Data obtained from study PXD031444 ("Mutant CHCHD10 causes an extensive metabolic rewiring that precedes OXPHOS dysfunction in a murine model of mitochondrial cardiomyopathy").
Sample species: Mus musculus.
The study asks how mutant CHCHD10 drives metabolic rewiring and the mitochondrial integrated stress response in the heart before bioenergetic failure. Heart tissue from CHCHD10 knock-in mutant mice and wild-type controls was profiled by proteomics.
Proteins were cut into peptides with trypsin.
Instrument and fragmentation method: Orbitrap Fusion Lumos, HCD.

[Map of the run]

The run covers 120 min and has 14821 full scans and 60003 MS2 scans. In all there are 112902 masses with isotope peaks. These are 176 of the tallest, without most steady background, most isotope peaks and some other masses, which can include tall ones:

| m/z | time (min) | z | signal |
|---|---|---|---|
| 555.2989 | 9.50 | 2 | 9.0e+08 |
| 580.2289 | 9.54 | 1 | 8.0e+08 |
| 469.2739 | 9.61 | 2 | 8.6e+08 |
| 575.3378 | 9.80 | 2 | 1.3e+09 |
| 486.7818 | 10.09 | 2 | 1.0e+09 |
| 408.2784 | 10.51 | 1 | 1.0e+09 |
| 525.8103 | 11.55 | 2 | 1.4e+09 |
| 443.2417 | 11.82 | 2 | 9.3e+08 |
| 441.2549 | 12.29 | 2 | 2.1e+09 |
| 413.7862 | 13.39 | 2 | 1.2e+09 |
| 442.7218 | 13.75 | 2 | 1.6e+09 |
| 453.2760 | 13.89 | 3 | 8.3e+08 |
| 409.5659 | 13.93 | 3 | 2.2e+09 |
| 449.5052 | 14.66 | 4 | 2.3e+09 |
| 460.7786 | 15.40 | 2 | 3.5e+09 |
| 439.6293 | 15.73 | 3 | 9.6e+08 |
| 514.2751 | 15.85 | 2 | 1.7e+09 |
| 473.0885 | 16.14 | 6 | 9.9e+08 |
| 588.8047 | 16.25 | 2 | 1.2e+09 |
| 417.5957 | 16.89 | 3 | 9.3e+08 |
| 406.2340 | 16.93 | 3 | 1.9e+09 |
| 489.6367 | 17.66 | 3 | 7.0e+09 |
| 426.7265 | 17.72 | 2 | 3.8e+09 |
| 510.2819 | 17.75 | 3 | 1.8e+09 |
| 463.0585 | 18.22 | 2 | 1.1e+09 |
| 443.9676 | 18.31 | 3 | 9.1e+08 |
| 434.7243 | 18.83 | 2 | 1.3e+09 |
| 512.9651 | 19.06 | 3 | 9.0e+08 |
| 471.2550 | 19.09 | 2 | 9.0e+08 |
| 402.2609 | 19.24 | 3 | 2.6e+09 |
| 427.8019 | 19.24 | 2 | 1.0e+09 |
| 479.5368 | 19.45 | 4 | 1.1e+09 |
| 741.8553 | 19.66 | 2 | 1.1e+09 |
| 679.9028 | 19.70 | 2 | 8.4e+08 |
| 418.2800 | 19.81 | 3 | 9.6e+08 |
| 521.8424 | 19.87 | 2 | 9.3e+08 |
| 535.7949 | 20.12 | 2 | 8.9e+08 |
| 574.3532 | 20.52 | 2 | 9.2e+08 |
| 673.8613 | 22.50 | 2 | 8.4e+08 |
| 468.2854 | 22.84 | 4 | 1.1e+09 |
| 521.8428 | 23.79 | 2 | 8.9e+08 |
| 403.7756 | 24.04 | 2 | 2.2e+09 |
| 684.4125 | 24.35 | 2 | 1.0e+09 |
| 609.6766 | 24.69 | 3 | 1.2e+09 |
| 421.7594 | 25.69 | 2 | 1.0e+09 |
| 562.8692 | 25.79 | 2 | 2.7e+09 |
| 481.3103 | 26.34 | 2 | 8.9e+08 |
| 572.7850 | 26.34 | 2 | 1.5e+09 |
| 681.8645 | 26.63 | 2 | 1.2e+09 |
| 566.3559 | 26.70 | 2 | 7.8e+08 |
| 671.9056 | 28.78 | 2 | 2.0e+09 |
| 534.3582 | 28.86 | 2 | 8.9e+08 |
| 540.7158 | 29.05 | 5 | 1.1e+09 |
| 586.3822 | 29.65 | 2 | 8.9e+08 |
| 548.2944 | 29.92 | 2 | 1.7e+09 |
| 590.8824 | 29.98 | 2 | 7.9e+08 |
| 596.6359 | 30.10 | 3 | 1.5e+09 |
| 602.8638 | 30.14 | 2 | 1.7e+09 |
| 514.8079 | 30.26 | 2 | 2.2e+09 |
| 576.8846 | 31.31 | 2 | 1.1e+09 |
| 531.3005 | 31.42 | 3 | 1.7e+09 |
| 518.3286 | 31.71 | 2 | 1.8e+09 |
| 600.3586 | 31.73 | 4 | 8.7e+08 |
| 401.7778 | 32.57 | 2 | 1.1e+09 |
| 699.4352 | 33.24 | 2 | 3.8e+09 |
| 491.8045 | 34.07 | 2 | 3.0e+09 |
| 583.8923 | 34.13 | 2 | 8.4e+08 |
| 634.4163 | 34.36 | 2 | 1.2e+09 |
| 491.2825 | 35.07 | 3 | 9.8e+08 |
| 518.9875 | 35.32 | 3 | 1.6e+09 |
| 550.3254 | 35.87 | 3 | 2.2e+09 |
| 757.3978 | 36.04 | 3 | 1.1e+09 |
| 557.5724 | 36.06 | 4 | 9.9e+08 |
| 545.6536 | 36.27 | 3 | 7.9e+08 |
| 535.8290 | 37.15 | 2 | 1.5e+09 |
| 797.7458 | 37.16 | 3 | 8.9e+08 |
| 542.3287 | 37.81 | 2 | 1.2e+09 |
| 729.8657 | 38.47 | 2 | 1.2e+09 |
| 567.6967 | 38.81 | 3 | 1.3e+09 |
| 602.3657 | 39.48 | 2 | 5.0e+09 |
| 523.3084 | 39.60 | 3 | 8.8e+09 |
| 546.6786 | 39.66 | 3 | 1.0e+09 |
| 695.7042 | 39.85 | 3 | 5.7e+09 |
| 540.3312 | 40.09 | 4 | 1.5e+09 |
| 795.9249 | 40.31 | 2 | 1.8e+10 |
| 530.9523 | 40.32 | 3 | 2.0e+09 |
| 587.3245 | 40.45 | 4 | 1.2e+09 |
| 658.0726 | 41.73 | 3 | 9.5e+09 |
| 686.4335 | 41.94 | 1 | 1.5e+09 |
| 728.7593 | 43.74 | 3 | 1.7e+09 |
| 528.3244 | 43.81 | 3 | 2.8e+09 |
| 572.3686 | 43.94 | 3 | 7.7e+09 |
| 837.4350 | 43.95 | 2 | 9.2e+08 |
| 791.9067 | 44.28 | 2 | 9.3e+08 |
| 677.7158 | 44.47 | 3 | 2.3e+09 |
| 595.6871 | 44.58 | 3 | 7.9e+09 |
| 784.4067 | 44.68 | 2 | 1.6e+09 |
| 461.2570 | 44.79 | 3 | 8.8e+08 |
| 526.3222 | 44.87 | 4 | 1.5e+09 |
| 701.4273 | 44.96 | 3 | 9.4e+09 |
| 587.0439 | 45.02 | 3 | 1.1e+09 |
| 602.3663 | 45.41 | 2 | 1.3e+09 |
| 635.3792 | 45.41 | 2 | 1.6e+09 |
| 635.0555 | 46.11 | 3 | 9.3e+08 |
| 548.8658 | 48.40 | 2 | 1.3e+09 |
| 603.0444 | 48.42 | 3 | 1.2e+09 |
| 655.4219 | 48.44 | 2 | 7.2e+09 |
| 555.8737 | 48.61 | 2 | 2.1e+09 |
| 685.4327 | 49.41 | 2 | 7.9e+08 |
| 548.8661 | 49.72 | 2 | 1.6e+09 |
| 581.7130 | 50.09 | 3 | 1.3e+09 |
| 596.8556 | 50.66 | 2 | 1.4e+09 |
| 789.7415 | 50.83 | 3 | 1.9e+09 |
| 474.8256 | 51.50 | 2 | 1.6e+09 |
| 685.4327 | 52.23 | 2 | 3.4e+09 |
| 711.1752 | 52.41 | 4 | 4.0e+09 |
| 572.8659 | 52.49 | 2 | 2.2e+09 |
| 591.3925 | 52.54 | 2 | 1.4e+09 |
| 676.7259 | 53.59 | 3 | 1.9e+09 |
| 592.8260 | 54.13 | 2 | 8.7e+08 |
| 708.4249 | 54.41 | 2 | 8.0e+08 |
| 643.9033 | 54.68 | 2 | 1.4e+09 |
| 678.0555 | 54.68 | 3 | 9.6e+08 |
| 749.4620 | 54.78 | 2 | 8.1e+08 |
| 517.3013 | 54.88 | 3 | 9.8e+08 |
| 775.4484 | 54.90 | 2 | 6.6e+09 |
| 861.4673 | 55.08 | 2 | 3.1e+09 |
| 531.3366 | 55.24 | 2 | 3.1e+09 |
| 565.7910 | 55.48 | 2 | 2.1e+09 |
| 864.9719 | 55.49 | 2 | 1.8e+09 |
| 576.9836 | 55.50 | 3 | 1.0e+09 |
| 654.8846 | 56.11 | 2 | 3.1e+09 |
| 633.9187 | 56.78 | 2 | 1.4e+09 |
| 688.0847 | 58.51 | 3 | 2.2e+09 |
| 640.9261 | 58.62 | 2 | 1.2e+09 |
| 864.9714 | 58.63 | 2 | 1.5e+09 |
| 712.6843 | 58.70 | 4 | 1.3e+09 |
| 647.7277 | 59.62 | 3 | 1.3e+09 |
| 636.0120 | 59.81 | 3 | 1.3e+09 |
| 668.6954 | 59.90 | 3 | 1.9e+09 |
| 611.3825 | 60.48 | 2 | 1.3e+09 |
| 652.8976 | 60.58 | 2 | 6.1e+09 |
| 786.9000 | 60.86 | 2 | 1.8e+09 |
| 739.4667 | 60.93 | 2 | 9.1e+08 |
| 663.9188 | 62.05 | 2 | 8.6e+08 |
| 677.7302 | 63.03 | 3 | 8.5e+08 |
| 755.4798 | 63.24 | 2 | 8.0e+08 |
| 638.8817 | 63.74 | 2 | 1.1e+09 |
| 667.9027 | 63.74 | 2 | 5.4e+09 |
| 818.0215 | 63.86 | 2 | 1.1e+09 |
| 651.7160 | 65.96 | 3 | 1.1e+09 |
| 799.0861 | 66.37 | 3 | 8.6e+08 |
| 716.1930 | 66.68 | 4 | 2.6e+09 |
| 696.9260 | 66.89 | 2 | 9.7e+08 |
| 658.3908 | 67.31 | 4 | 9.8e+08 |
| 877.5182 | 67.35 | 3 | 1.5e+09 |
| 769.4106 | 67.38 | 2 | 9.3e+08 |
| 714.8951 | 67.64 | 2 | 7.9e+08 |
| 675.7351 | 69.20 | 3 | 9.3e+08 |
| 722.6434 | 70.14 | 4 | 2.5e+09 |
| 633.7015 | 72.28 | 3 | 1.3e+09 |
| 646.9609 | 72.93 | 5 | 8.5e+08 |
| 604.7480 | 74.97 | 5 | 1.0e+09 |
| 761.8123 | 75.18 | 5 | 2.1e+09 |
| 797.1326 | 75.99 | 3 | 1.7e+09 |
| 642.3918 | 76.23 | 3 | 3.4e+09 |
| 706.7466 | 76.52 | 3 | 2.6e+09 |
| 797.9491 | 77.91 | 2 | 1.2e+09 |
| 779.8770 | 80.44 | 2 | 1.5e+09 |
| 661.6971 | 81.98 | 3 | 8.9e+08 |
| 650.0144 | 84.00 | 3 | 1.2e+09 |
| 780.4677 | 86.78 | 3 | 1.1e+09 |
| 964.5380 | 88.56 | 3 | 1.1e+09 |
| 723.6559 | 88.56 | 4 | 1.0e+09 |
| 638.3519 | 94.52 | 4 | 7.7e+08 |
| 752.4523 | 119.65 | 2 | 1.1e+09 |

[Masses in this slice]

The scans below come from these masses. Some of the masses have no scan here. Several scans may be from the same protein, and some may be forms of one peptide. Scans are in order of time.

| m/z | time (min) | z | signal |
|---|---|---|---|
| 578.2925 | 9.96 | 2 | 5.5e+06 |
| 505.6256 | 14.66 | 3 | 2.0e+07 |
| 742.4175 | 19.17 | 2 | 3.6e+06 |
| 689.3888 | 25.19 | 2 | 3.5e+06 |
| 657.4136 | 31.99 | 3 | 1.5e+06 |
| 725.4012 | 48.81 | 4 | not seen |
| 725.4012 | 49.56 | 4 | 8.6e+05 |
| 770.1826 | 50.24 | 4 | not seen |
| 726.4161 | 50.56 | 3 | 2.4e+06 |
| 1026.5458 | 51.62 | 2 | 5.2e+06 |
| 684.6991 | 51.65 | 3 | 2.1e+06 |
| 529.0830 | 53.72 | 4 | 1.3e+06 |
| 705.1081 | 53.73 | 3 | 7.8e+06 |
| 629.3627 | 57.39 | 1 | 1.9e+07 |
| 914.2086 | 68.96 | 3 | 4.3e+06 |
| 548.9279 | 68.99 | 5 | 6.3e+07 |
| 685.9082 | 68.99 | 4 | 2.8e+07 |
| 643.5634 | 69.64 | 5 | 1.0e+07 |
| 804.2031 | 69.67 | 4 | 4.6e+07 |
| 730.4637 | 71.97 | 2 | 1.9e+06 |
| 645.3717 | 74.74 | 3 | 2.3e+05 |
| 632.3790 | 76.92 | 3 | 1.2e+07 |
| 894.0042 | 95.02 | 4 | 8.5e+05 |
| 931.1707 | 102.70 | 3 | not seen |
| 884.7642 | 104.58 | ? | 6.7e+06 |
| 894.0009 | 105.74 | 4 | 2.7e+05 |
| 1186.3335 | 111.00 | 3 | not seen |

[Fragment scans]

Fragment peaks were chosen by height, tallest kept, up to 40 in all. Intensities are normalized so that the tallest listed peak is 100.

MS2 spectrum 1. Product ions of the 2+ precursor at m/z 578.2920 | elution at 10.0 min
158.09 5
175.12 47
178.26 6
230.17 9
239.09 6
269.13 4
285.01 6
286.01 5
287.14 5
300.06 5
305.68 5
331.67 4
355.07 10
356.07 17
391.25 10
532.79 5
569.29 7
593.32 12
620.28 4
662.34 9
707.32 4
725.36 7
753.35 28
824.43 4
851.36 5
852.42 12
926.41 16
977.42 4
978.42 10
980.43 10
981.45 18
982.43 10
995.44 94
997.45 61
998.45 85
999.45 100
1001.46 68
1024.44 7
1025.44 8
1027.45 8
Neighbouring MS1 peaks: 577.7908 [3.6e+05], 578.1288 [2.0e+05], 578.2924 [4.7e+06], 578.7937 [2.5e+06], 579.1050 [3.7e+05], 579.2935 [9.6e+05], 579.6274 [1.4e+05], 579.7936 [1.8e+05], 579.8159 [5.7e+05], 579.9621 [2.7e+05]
Annotation:
175.12  y1 +R
620.28  y5
707.32  y6 +S
593.32  b4
753.35  b5 +C[Carbamidomethyl]
852.42  b6 +V
981.45  b7 +E
158.09  y1-NH3
287.14  y2-NH3
725.36  a5
824.43  a6
569.29  prec-H2O²⁺
Candidate peptides:
1) [TMTpro]-GSSGC[Carbamidomethyl]VER | 0.99
From: Glutamine--tRNA ligase (Qars1, Q8BML9)

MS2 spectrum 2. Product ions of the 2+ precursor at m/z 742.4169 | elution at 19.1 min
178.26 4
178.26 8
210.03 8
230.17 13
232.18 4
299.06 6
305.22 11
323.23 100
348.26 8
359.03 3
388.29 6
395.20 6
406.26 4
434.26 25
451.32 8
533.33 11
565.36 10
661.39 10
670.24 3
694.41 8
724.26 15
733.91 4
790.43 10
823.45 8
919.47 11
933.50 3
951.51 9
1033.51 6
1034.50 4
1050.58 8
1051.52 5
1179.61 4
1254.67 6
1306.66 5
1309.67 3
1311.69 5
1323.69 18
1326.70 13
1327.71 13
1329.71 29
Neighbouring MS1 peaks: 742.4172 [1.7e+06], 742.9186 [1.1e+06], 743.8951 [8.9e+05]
Annotation:
451.32  y1 +K[TMTpro]
565.36  y2 +N
694.41  y3 +E
823.45  y4 +E
951.51  y5 +Q
1050.58  y6 +V
434.26  b1 +[TMTpro]-E
533.33  b2 +V
661.39  b3 +Q
790.43  b4 +E
919.47  b5 +E
1033.51  b6 +N
933.50  y5-H2O
406.26  a1
733.91  prec-NH3²⁺
305.22  tag ion
Candidate peptides:
1) [TMTpro]-EVQEENK[TMTpro] | 0.99
From: Kinectin (Ktn1, Q61595)

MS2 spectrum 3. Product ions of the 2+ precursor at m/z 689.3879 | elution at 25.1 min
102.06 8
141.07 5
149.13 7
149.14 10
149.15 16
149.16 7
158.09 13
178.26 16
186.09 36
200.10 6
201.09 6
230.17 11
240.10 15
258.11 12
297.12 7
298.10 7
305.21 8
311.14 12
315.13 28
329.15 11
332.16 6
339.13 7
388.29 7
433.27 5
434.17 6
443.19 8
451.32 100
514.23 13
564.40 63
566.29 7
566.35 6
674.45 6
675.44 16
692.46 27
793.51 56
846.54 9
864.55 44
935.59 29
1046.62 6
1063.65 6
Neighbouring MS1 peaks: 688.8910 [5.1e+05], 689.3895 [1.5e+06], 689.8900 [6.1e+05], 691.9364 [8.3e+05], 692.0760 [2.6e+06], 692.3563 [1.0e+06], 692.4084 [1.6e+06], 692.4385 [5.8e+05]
Annotation:
451.32  y1 +K[TMTpro]
564.40  y2 +L
692.46  y3 +Q
793.51  y4 +T
864.55  y5 +A
935.59  y6 +A
1063.65  y7 +Q
186.09  b2 +NA
315.13  b3 +E
443.19  b4 +Q
514.23  b5 +A
674.45  y3-H2O
675.44  y3-NH3
846.54  y5-H2O
1046.62  y7-NH3
297.12  b3-H2O
298.10  b3-NH3
158.09  a2
200.10  int. QA
201.09  int. AE
240.10  int. EQ-H2O
258.11  int. EQ
311.14  int. AEQ-H2O
329.15  int. AEQ
102.06  Imm-E
305.21  tag ion
Candidate peptides:
1) NAEQAATQLK[TMTpro] | 0.99
From: Kinectin (Ktn1, Q61595)

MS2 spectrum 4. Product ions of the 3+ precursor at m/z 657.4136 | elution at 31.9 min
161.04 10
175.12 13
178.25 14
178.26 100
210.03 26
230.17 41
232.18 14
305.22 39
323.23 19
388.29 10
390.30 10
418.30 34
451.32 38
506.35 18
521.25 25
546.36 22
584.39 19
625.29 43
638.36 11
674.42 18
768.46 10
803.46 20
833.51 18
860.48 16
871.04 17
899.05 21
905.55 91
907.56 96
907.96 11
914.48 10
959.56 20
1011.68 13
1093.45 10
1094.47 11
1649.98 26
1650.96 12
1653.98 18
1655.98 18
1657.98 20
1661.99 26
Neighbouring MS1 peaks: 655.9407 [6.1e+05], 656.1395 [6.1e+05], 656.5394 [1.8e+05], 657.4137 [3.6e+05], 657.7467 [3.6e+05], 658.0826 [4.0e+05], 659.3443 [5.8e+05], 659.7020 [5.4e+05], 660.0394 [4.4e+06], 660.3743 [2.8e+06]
Annotation:
451.32  y1 +K[TMTpro]
1011.68  y3 +QK[TMTpro]
506.35  y3²⁺
584.39  y5²⁺ +GV
418.30  b1 +[TMTpro]-L
546.36  b2 +Q
674.42  b3 +Q
803.46  b4 +E
860.48  b5 +G
959.56  b6 +V
768.46  y8-NH3²⁺
390.30  a1
305.22  tag ion
Candidate peptides:
1) [TMTpro]-LQQEGVQK[TMTpro]K[TMTpro] | 0.99
From: Kinectin (Ktn1, Q61595)

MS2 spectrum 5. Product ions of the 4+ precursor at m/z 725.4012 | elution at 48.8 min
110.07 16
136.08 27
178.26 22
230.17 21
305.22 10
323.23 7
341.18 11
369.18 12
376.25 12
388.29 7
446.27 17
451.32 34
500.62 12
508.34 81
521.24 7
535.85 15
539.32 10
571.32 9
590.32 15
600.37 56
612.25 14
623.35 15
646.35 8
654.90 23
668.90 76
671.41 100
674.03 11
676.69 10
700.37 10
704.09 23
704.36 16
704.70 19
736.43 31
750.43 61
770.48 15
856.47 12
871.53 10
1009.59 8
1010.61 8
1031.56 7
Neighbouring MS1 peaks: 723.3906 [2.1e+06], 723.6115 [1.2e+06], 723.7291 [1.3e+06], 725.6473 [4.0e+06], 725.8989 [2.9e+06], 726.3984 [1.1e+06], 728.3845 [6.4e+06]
Annotation:
451.32  y1 +K[TMTpro]
508.34  y2 +G
671.41  y3 +Y
770.48  y4 +V
871.53  y5 +T
1031.56  y6 +C[Carbamidomethyl]
700.37  y10²⁺
376.25  b1 +[TMTpro]-A
539.32  b2 +Y
535.85  b4²⁺ +VK[TMTpro]
600.37  b5²⁺ +E
668.90  b6²⁺ +H
446.27  b6³⁺
750.43  b7²⁺ +Y
500.62  b7³⁺
856.47  b9²⁺ +PN[Deamidated]
571.32  b9³⁺
590.32  b10³⁺ +G
623.35  b11³⁺ +V
676.69  b12³⁺ +C[Carbamidomethyl]
369.18  int. PN[Deamidated]GV
110.07  Imm-H
136.08  Imm-Y
305.22  tag ion
Candidate peptides:
1) [TMTpro]-AYVK[TMTpro]EHYPN[Deamidated]GVC[Carbamidomethyl]TVYGK[TMTpro] | 0.95
From: F-actin-capping protein subunit alpha-2 (Capza2, P47754)

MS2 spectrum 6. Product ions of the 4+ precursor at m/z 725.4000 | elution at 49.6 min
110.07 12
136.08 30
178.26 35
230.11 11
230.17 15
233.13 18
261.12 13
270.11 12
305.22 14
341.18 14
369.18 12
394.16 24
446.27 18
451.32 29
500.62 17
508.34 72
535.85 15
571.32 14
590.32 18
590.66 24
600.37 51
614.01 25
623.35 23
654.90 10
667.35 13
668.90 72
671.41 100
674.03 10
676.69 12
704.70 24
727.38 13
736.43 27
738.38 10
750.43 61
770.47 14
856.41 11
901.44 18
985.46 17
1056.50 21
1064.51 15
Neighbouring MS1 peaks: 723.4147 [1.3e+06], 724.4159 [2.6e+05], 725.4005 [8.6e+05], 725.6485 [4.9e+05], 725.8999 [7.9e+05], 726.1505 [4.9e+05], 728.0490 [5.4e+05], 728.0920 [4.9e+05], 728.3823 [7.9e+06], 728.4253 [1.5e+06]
The same precursor as scan 5. Shared peaks include that scan's b9³⁺, b10³⁺, b11³⁺, b12³⁺, y1, y2, y3 and y4.
Annotation:
451.32  y1 +K[TMTpro]
508.34  y2 +G
671.41  y3 +Y
770.47  y4 +V
535.85  b4²⁺
600.37  b5²⁺ +E
668.90  b6²⁺ +H
446.27  b6³⁺
750.43  b7²⁺ +Y
500.62  b7³⁺
571.32  b9³⁺ +PN[Deamidated]
590.32  b10³⁺ +G
623.35  b11³⁺ +V
676.69  b12³⁺ +C[Carbamidomethyl]
233.13  int. YP-CO
261.12  int. YP
270.11  int. PN[Deamidated]G
369.18  int. PN[Deamidated]GV
110.07  Imm-H
136.08  Imm-Y
305.22  tag ion
590.66  b10³⁺ isotope
Candidate peptides:
1) [TMTpro]-AYVK[TMTpro]EHYPN[Deamidated]GVC[Carbamidomethyl]TVYGK[TMTpro] | 0.70
2) [TMTpro]-AYVK[TMTpro]EHYPNGVC[Carbamidomethyl]TVYGK[TMTpro] as its M+1 isotope | 0.20
Either deamidation, or the instrument picked a heavier isotope.
From: F-actin-capping protein subunit alpha-2 (Capza2, P47754)

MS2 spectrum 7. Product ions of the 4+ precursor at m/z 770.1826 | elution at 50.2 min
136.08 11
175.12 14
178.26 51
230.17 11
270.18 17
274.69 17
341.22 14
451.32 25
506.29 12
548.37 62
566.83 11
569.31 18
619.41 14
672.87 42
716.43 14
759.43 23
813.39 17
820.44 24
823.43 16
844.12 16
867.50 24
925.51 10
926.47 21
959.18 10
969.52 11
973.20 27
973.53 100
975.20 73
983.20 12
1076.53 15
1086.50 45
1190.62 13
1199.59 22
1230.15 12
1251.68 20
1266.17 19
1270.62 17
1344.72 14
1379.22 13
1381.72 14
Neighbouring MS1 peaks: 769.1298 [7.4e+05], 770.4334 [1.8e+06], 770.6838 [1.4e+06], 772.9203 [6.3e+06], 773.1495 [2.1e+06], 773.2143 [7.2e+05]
Annotation:
451.32  y1 +K[TMTpro]
548.37  y2 +P
274.69  y2²⁺
619.41  y3 +A
867.50  y13²⁺
973.53  y15²⁺ +PD
506.29  b2 +[TMTpro]-NS
716.43  b4 +PL
566.83  b7²⁺ +PYR
1344.72  b9 +PD
672.87  b9²⁺
1230.15  b19²⁺
820.44  b19³⁺
844.12  b20³⁺ +A
136.08  Imm-Y
Candidate peptides:
1) [TMTpro]-NSPLPYRPDSRPLTPTYAQAPK[TMTpro] | 0.90
From: Actin-binding LIM protein 1 (Ablim1, Q8K4G5)

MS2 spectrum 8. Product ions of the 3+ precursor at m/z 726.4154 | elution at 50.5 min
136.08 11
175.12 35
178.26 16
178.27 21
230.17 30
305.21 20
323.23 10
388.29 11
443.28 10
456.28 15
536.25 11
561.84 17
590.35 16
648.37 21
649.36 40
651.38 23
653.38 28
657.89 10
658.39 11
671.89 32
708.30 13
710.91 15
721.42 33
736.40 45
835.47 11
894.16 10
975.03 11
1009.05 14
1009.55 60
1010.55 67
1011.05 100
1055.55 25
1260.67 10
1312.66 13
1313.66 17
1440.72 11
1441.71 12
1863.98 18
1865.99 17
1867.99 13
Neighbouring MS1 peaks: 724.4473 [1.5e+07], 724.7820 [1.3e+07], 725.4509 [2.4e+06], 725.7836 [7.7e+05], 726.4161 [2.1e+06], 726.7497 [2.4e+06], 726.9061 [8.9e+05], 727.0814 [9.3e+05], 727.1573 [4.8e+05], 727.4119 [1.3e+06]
Annotation:
175.12  y1 +R
736.40  y6
835.47  y7 +V
1055.55  y9 +GY
1312.66  y12 +GAE
1440.72  y13 +Q
561.84  b5²⁺
590.35  b6²⁺ +G
671.89  b7²⁺ +Y
721.42  b8²⁺ +V
136.08  Imm-Y
305.21  tag ion
1313.66  y12 isotope
1441.71  y13 isotope
Candidate peptides:
1) [TMTpro]-K[TMTpro]QGAEGYVPTSYLR | 0.99
From: Cdc42-interacting protein 4 (Trip10, Q8CJ53)

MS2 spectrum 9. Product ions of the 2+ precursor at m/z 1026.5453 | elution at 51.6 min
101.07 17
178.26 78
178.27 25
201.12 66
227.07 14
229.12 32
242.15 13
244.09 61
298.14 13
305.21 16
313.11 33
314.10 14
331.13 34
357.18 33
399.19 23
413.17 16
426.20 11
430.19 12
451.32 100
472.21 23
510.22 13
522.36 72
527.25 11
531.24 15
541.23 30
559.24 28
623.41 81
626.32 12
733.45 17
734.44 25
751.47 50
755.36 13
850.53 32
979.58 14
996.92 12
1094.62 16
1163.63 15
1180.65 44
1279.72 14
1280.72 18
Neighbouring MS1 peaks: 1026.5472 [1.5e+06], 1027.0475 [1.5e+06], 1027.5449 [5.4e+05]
Annotation:
451.32  y1 +K[TMTpro]
522.36  y2 +A
623.41  y3 +T
751.47  y4 +Q
850.53  y5 +V
979.58  y6 +E
1180.65  y8 +SN
1279.72  y9 +V
229.12  b2 +DI
357.18  b3 +Q
472.21  b4 +D
559.24  b5 +S
733.45  y4-H2O
734.44  y4-NH3
1163.63  y8-NH3
541.23  b5-H2O
755.36  b7-H2O
201.12  a2
531.24  a5
242.15  int. IQ
244.09  int. QD
313.11  int. QDS-H2O
331.13  int. QDS
430.19  int. VSNE
101.07  Imm-Q
305.21  tag ion
1280.72  y9 isotope
Candidate peptides:
1) DIQDSLTVSNEVQTAK[TMTpro] | 0.99
From: F-actin-capping protein subunit alpha-2 (Capza2, P47754)

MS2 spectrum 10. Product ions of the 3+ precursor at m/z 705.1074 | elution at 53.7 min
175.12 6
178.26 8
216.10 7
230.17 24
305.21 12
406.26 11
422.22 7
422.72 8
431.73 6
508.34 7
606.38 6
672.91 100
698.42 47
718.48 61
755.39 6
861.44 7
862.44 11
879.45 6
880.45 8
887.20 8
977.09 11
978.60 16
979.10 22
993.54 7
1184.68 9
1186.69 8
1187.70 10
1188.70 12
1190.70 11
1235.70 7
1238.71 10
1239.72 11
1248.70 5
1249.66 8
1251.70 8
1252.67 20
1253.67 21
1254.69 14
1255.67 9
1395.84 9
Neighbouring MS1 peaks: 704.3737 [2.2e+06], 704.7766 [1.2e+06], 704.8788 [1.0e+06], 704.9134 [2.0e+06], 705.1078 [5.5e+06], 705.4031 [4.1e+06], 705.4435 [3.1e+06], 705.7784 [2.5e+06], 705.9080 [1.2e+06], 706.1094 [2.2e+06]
Annotation:
718.48  y4
406.26  b1 +[TMTpro]-T
606.38  b3 +VT
1395.84  b7
698.42  b7²⁺
305.21  tag ion
Candidate peptides:
1) [TMTpro]-TVTLK[TMTpro]EDPGK[TMTpro]I | 0.90
From: Glutamine--tRNA ligase (Qars1, Q8BML9)

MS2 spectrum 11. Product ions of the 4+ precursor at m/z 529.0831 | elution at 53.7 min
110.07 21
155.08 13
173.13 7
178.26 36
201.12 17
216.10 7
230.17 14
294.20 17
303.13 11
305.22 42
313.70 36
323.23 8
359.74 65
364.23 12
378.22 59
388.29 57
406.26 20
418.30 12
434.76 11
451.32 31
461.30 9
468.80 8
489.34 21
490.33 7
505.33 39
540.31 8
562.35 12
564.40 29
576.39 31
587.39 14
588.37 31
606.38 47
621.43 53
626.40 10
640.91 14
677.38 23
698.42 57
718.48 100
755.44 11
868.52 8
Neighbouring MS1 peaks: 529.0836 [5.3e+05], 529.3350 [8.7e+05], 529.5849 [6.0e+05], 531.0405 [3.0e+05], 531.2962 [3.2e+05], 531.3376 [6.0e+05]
Same neutral mass as scan 10, in a different charge state and at about the same time. Shared peaks include scan 10's b1, b3, b7²⁺ and y4.
Annotation:
564.40  y2 +K[TMTpro]I
621.43  y3 +G
718.48  y4 +P
359.74  y4²⁺
406.26  b1 +[TMTpro]-T
505.33  b2 +V
606.38  b3 +T
576.39  b5²⁺ +LK[TMTpro]
640.91  b6²⁺ +E
698.42  b7²⁺ +D
588.37  b3-H2O
155.08  int. PG
173.13  int. VT-CO
201.12  int. VT
490.33  int. GK[TMTpro]
562.35  int. K[TMTpro]E
587.39  int. PGK[TMTpro]
677.38  int. K[TMTpro]ED
305.22  tag ion
Candidate peptides:
1) [TMTpro]-TVTLK[TMTpro]EDPGK[TMTpro]I | 0.99
From: Glutamine--tRNA ligase (Qars1, Q8BML9)

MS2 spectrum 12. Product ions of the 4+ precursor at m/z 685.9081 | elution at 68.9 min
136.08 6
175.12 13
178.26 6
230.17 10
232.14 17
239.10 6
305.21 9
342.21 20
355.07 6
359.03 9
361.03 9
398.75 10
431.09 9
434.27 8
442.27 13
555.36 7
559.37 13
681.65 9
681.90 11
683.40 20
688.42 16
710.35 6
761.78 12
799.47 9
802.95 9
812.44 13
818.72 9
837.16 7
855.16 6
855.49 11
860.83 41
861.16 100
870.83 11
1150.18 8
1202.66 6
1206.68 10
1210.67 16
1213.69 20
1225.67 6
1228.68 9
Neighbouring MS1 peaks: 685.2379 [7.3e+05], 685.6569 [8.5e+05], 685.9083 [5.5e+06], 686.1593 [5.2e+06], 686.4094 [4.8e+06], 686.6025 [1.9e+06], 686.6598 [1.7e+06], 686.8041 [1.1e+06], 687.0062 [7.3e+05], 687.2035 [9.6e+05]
Annotation:
175.12  y1 +R
232.14  y2 +G
559.37  y7²⁺
688.42  y9²⁺ +EE
802.95  y11²⁺ +ND
1150.18  y17²⁺
442.27  b1 +[TMTpro]-H
555.36  b2 +L
342.21  b3²⁺ +Q
398.75  b4²⁺ +L
434.27  b5²⁺ +A
683.40  b9²⁺
812.44  b11²⁺ +EE
761.78  b14³⁺ +LNK[TMTpro]
799.47  b15³⁺ +L
837.16  b16³⁺ +L
681.65  prec-NH3⁴⁺
305.21  tag ion
681.90  prec-NH3⁴⁺ isotope
Candidate peptides:
1) [TMTpro]-HLQLAIRNDEELNK[TMTpro]LLGR | 0.99
From: Histone H2A type 1-B (H2ac4, C0HKE1) (or a close relative)

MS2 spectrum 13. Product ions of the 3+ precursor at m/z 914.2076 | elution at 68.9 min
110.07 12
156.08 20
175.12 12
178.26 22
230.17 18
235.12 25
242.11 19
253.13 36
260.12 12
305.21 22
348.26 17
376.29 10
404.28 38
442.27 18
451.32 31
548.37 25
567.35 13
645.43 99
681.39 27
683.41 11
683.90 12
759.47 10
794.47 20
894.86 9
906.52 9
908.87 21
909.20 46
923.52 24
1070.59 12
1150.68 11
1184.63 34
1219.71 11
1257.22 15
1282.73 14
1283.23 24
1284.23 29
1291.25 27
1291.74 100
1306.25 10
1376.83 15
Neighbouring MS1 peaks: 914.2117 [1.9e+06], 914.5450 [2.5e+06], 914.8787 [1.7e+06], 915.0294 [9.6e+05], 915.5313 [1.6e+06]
Annotation:
175.12  y1 +R
442.27  b1 +[TMTpro]-H
683.41  b3 +LQ
110.07  Imm-H
305.21  tag ion
Candidate peptides:
1) [TMTpro]-HLQLAIRNDEELNK[TMTpro]LLGR | 0.60
From: Histone H2A type 1-B (H2ac4, C0HKE1) (or a close relative), if the peptide is right
Probable co-eluting peptide: [TMTpro]-VYNIEFNPPK[TMTpro] [z=2] - y1 451.32, y2 548.37, b2 567.35, y3 645.43, b3 681.39, y4 759.47, b4 794.47, b5 923.52, b6 1070.59, b7 1184.63

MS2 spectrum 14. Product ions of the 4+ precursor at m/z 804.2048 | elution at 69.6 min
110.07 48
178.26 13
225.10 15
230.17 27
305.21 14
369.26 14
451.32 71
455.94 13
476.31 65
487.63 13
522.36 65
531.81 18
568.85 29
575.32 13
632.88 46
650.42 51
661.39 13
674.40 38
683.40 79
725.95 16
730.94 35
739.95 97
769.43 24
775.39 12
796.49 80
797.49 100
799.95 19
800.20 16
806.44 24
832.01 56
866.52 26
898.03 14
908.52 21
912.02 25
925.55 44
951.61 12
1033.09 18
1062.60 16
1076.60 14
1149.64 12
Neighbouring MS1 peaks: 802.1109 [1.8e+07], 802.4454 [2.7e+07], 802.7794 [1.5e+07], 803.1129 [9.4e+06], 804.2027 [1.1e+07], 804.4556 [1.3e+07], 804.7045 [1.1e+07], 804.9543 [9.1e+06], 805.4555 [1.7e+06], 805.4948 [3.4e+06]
Annotation:
451.32  y1 +K[TMTpro]
522.36  y2 +A
650.42  y3 +Q
797.49  y4 +F
925.55  y5 +Q
1062.60  y6 +H
531.81  y6²⁺
1149.64  y7 +S
575.32  y7²⁺
369.26  b1²⁺ +[TMTpro]-K[TMTpro]
951.61  b3 +VD
476.31  b3²⁺
568.85  b5²⁺ +GQ
632.88  b6²⁺ +Q
683.40  b7²⁺ +T
739.95  b8²⁺ +I
796.49  b9²⁺ +I
832.01  b10²⁺ +A
912.02  b11²⁺ +C[Carbamidomethyl]
1033.09  b13²⁺ +IE
1076.60  b14²⁺ +S
806.44  b16³⁺ +HQ
908.52  y5-NH3
674.40  b7-H2O²⁺
730.94  b8-H2O²⁺
799.95  prec-NH3⁴⁺
225.10  int. SH
110.07  Imm-H
305.21  tag ion
800.20  prec-NH3⁴⁺ isotope
Candidate peptides:
1) [TMTpro]-K[TMTpro]VDGQQTIIAC[Carbamidomethyl]IESHQFQAK[TMTpro] | 0.99
From: F-actin-capping protein subunit alpha-2 (Capza2, P47754)

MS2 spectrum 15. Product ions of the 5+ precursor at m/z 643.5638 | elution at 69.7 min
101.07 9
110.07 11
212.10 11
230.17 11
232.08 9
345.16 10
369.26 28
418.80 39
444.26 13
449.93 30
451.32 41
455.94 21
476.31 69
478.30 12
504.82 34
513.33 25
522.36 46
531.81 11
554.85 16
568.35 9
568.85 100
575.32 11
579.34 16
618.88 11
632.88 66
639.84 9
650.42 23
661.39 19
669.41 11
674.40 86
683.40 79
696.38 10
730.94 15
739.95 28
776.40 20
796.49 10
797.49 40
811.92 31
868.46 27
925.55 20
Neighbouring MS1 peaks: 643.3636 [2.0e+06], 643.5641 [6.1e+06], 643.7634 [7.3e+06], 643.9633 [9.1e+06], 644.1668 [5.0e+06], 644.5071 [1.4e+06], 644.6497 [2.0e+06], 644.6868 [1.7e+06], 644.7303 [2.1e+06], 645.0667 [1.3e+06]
Same neutral mass as scan 14, in a different charge state and at about the same time. Recurring here: that scan's b9²⁺, y1, y2, y3, y4, y5, y6²⁺ and y7²⁺.
Annotation:
451.32  y1 +K[TMTpro]
522.36  y2 +A
650.42  y3 +Q
797.49  y4 +F
925.55  y5 +Q
531.81  y6²⁺ +H
575.32  y7²⁺ +S
639.84  y8²⁺ +E
696.38  y9²⁺ +I
776.40  y10²⁺ +C[Carbamidomethyl]
811.92  y11²⁺ +A
868.46  y12²⁺ +I
369.26  b1²⁺ +[TMTpro]-K[TMTpro]
418.80  b2²⁺ +V
476.31  b3²⁺ +D
504.82  b4²⁺ +G
568.85  b5²⁺ +Q
632.88  b6²⁺ +Q
683.40  b7²⁺ +T
739.95  b8²⁺ +I
796.49  b9²⁺ +I
674.40  b7-H2O²⁺
730.94  b8-H2O²⁺
232.08  int. AC[Carbamidomethyl]
345.16  int. IAC[Carbamidomethyl]
101.07  Imm-Q
110.07  Imm-H
Candidate peptides:
1) [TMTpro]-K[TMTpro]VDGQQTIIAC[Carbamidomethyl]IESHQFQAK[TMTpro] | 0.99
From: F-actin-capping protein subunit alpha-2 (Capza2, P47754)

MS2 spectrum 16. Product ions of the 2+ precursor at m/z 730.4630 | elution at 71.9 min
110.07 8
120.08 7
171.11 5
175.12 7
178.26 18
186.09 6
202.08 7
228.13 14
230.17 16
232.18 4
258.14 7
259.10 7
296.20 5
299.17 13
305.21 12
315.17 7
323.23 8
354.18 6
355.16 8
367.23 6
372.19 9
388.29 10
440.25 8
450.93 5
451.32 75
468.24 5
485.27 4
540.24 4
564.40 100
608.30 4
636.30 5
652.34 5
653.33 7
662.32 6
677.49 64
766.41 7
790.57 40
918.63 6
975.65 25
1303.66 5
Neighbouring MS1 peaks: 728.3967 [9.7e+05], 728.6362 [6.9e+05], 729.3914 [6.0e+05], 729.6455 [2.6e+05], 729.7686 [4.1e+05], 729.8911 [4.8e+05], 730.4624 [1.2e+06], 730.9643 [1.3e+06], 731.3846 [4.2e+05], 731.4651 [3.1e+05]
Annotation:
451.32  y1 +K[TMTpro]
564.40  y2 +L
677.49  y3 +I
790.57  y4 +L
918.63  y5 +Q
975.65  y6 +G
228.13  b2 +LN
315.17  b3 +S
372.19  b4 +G
485.27  b5 +L
354.18  b4-H2O
355.16  b4-NH3
468.24  b5-NH3
652.34  b7-H2O
653.33  b7-NH3
766.41  b8-NH3
171.11  int. GL
186.09  int. GQ
202.08  int. NS
258.14  int. SGL
259.10  int. NSG
299.17  int. LGQ
305.21  tag ion
Candidate peptides:
1) LNSGLGQLILK[TMTpro] | 0.99
From: Actin-binding LIM protein 1 (Ablim1, Q8K4G5)

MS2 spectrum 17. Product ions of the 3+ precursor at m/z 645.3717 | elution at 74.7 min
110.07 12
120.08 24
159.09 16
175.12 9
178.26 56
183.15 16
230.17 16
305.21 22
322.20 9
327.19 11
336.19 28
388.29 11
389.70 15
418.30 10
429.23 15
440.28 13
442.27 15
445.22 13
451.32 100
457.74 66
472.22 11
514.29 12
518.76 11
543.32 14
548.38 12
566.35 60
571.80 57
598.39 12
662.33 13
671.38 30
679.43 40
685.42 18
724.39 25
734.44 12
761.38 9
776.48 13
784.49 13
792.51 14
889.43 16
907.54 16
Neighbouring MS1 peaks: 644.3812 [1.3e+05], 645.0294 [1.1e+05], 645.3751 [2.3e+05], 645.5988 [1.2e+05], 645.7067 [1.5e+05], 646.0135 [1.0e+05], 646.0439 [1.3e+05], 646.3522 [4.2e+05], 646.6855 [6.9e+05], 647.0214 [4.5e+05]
Annotation:
451.32  y1 +K[TMTpro]
566.35  y2 +D
679.43  y3 +L
792.51  y4 +L
907.54  y5 +D
442.27  b1 +[TMTpro]-H
543.32  b2 +T
671.38  b3 +Q
336.19  b3²⁺
429.23  b4²⁺ +W
457.74  b5²⁺ +G
514.29  b6²⁺ +L
571.80  b7²⁺ +D
327.19  b3-H2O²⁺
472.22  int. WGLD
110.07  Imm-H
159.09  Imm-W
305.21  tag ion
Candidate peptides:
1) [TMTpro]-HTQWGLDLLDK[TMTpro] | 0.99
From: Cdc42-interacting protein 4 (Trip10, Q8CJ53)

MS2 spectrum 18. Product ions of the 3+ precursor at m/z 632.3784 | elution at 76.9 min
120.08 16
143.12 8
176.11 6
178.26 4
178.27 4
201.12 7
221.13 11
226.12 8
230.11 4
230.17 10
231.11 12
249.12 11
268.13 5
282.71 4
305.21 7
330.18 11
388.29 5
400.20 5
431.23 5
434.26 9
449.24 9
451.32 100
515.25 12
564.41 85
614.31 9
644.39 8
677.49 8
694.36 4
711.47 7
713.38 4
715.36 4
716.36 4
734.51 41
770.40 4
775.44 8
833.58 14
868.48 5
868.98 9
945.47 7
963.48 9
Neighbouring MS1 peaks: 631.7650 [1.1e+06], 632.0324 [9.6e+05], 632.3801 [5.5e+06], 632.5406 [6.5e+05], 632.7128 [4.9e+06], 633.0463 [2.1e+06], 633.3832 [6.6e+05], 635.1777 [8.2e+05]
Annotation:
451.32  y1 +K[TMTpro]
564.41  y2 +L
282.71  y2²⁺
677.49  y3 +I
734.51  y4 +G
833.58  y5 +V
249.12  b2 +FT
449.24  b4 +VT
963.48  b9
231.11  b2-H2O
330.18  b3-H2O
431.23  b4-H2O
716.36  b7-H2O
945.47  b9-H2O
221.13  a2
201.12  int. TV
230.11  int. TQ
515.25  int. PSTTQ
614.31  int. PSTTQV
120.08  Imm-F
305.21  tag ion
Candidate peptides:
1) FTVTPSTTQVVGILK[TMTpro] | 0.99
From: F-actin-capping protein subunit alpha-2 (Capza2, P47754)

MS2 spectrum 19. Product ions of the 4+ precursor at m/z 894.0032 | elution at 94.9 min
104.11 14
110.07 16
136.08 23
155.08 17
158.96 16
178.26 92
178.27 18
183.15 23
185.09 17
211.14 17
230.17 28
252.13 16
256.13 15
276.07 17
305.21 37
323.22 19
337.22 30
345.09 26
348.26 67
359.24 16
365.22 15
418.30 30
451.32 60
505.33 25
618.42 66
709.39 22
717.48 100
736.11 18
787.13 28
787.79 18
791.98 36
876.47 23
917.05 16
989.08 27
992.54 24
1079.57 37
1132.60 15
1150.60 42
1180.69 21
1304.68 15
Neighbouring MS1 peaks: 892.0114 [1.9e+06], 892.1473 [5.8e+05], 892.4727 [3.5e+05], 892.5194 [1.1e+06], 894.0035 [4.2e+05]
Annotation:
451.32  y1 +K[TMTpro]
791.98  y9²⁺
418.30  b1 +[TMTpro]-L
505.33  b2 +S
618.42  b3 +L
717.48  b4 +V
992.54  b6 +C[Carbamidomethyl]D
1079.57  b7 +S
1150.60  b8 +A
1304.68  b10 +PG
1132.60  b8-H2O
252.13  int. PGP
256.13  int. SAP
365.22  int. PGPI
305.21  tag ion
Candidate peptides:
1) [TMTpro]-LSLVC[Carbamidomethyl]DSAPGPITM[Oxidation]DLTGDLEALK[TMTpro]K[TMTpro] | 0.90
From: Rho GDP-dissociation inhibitor 2 (Arhgdib, Q61599)

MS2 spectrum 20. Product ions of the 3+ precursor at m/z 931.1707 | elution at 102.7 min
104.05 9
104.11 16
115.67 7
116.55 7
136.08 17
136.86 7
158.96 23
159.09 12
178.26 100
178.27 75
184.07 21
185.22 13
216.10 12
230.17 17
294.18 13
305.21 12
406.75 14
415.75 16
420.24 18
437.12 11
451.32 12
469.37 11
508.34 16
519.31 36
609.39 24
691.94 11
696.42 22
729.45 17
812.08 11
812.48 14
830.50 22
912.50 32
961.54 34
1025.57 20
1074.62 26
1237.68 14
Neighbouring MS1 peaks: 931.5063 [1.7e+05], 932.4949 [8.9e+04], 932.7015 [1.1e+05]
Annotation:
451.32  y1 +K[TMTpro]
508.34  y2 +G
609.39  y3 +T
696.42  y4 +S
912.50  y6 +DT
1025.57  y7 +I
420.24  b1 +[TMTpro]-D
519.31  b2 +V
729.45  b4 +PI
830.50  b5 +T
961.54  b6 +M
1074.62  b7 +I
1237.68  b8 +Y
812.48  b5-H2O
216.10  int. NT
104.05  Imm-M
136.08  Imm-Y
159.09  Imm-W
305.21  tag ion
Candidate peptides:
1) [TMTpro]-DVPITMIYGANTWIDTSTGK[TMTpro] | 0.99
From: (Lyso)-N-acylphosphatidylethanolamine lipase (Abhd4, Q8VD66)

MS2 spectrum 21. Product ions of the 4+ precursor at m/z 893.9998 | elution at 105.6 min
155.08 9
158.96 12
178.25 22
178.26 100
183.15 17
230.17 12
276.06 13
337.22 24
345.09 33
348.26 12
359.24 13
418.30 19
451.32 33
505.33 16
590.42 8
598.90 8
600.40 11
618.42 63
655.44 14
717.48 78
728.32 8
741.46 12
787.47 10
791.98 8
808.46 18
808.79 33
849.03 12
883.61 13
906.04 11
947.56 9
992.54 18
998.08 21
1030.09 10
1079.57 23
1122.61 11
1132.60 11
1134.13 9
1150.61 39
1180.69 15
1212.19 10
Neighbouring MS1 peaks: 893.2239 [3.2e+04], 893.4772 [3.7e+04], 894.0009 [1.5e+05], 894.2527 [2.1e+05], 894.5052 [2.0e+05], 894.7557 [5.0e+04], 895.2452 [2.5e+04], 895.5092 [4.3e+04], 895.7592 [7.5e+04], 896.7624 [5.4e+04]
Same precursor as scan 19, but 11 min later. Recurring here: scan 19's b2, b3, b4, b6, b7, b8, y1 and y9²⁺.
Annotation:
451.32  y1 +K[TMTpro]
883.61  y2 +K[TMTpro]
598.90  y5²⁺ +EAL
655.44  y6²⁺ +L
741.46  y8²⁺ +GD
791.98  y9²⁺ +T
906.04  y11²⁺ +DL
1030.09  y13²⁺ +TM[Oxidation]
1212.19  y17²⁺
808.46  y17³⁺
418.30  b1 +[TMTpro]-L
505.33  b2 +S
618.42  b3 +L
717.48  b4 +V
992.54  b6 +C[Carbamidomethyl]D
1079.57  b7 +S
1150.61  b8 +A
998.08  y13-CH4SO²⁺
600.40  b3-H2O
1132.60  b8-H2O
590.42  a3
1122.61  a8
155.08  int. PG
276.06  int. C[Carbamidomethyl]D
808.79  y17³⁺ isotope
Candidate peptides:
1) [TMTpro]-LSLVC[Carbamidomethyl]DSAPGPITM[Oxidation]DLTGDLEALK[TMTpro]K[TMTpro] | 0.99
From: Rho GDP-dissociation inhibitor 2 (Arhgdib, Q61599)

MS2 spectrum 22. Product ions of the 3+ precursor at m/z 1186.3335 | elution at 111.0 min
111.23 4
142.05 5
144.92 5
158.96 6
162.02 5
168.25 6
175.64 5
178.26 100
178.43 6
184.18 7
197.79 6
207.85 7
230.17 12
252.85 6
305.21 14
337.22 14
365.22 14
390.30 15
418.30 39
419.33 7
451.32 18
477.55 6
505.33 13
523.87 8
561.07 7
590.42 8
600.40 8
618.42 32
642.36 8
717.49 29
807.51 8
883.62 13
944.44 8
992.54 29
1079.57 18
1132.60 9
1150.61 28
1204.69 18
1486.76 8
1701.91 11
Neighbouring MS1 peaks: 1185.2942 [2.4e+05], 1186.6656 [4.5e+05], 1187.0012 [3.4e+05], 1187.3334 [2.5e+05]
Relative to scan 21, the neutral mass is about 15.99 Da lighter. Recurring here: scan 21's b2, b3, b4, b6, b7, b8, y1 and y2.
Annotation:
451.32  y1 +K[TMTpro]
883.62  y2 +K[TMTpro]
418.30  b1 +[TMTpro]-L
505.33  b2 +S
618.42  b3 +L
717.49  b4 +V
992.54  b6 +C[Carbamidomethyl]D
1079.57  b7 +S
1150.61  b8 +A
600.40  b3-H2O
1132.60  b8-H2O
390.30  a1
590.42  a3
365.22  int. PGPI
305.21  tag ion
Candidate peptides:
1) [TMTpro]-LSLVC[Carbamidomethyl]DSAPGPITMDLTGDLEALK[TMTpro]K[TMTpro] | 0.90
From: Rho GDP-dissociation inhibitor 2 (Arhgdib, Q61599)

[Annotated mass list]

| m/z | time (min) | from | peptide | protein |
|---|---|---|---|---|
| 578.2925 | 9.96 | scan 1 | [TMTpro]-GSSGC[Carbamidomethyl]VER | Qars1 |
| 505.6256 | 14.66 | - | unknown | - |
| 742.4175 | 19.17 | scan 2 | [TMTpro]-EVQEENK[TMTpro] | Ktn1 |
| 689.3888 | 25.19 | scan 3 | NAEQAATQLK[TMTpro] | Ktn1 |
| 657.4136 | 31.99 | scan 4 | [TMTpro]-LQQEGVQK[TMTpro]K[TMTpro] | Ktn1 |
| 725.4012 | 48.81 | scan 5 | [TMTpro]-AYVK[TMTpro]EHYPN[Deamidated]GVC[Carbamidomethyl]TVYGK[TMTpro] | Capza2 |
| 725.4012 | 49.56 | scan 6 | [TMTpro]-AYVK[TMTpro]EHYPN[Deamidated]GVC[Carbamidomethyl]TVYGK[TMTpro] (uncertain) | Capza2 |
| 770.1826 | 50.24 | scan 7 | [TMTpro]-NSPLPYRPDSRPLTPTYAQAPK[TMTpro] | Ablim1 |
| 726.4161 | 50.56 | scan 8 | [TMTpro]-K[TMTpro]QGAEGYVPTSYLR | Trip10 |
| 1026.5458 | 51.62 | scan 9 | DIQDSLTVSNEVQTAK[TMTpro] | Capza2 |
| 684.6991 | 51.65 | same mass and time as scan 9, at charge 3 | DIQDSLTVSNEVQTAK[TMTpro] | Capza2 |
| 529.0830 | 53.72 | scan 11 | [TMTpro]-TVTLK[TMTpro]EDPGK[TMTpro]I | Qars1 |
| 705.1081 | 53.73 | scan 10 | [TMTpro]-TVTLK[TMTpro]EDPGK[TMTpro]I | Qars1 |
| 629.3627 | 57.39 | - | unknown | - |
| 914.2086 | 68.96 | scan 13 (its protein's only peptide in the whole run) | [TMTpro]-HLQLAIRNDEELNK[TMTpro]LLGR (uncertain) | H2ac4 (or a close relative), if the peptide is right (rests on one peptide) |
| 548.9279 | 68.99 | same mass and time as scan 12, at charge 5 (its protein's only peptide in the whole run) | [TMTpro]-HLQLAIRNDEELNK[TMTpro]LLGR | H2ac4 (or a close relative) (rests on one peptide) |
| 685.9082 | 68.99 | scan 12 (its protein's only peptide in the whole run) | [TMTpro]-HLQLAIRNDEELNK[TMTpro]LLGR | H2ac4 (or a close relative) (rests on one peptide) |
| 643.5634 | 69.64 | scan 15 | [TMTpro]-K[TMTpro]VDGQQTIIAC[Carbamidomethyl]IESHQFQAK[TMTpro] | Capza2 |
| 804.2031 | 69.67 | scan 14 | [TMTpro]-K[TMTpro]VDGQQTIIAC[Carbamidomethyl]IESHQFQAK[TMTpro] | Capza2 |
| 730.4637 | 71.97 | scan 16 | LNSGLGQLILK[TMTpro] | Ablim1 |
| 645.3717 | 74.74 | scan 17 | [TMTpro]-HTQWGLDLLDK[TMTpro] | Trip10 |
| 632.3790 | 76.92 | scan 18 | FTVTPSTTQVVGILK[TMTpro] | Capza2 |
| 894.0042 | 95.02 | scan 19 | [TMTpro]-LSLVC[Carbamidomethyl]DSAPGPITM[Oxidation]DLTGDLEALK[TMTpro]K[TMTpro] | Arhgdib |
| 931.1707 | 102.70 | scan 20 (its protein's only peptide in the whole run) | [TMTpro]-DVPITMIYGANTWIDTSTGK[TMTpro] | Abhd4 (rests on one peptide) |
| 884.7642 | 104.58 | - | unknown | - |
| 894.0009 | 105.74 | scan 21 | [TMTpro]-LSLVC[Carbamidomethyl]DSAPGPITM[Oxidation]DLTGDLEALK[TMTpro]K[TMTpro] | Arhgdib |
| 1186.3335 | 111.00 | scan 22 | [TMTpro]-LSLVC[Carbamidomethyl]DSAPGPITMDLTGDLEALK[TMTpro]K[TMTpro] | Arhgdib |

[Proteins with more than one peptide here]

- Scans 1, 10 and 11: 2 peptides of Glutamine--tRNA ligase (Qars1, Q8BML9). These scans cover residues 653-660 and 765-775 of its 775 residues.
- Scans 2, 3 and 4: 3 peptides of Kinectin (Ktn1, Q61595). These scans cover residues 472-490 and 945-951 of its 1327 residues.
- Scans 5, 6, 9, 14, 15 and 18: 4 peptides of F-actin-capping protein subunit alpha-2 (Capza2, P47754). These scans cover residues 130-166, 179-193 and 211-226 of its 286 residues.
- Scans 7 and 16: 2 peptides of Actin-binding LIM protein 1 (Ablim1, Q8K4G5). These scans cover residues 573-594 and 694-704 of its 861 residues.
- Scans 8 and 17: 2 peptides of Cdc42-interacting protein 4 (Trip10, Q8CJ53). These scans cover residues 17-27 and 586-599 of its 603 residues.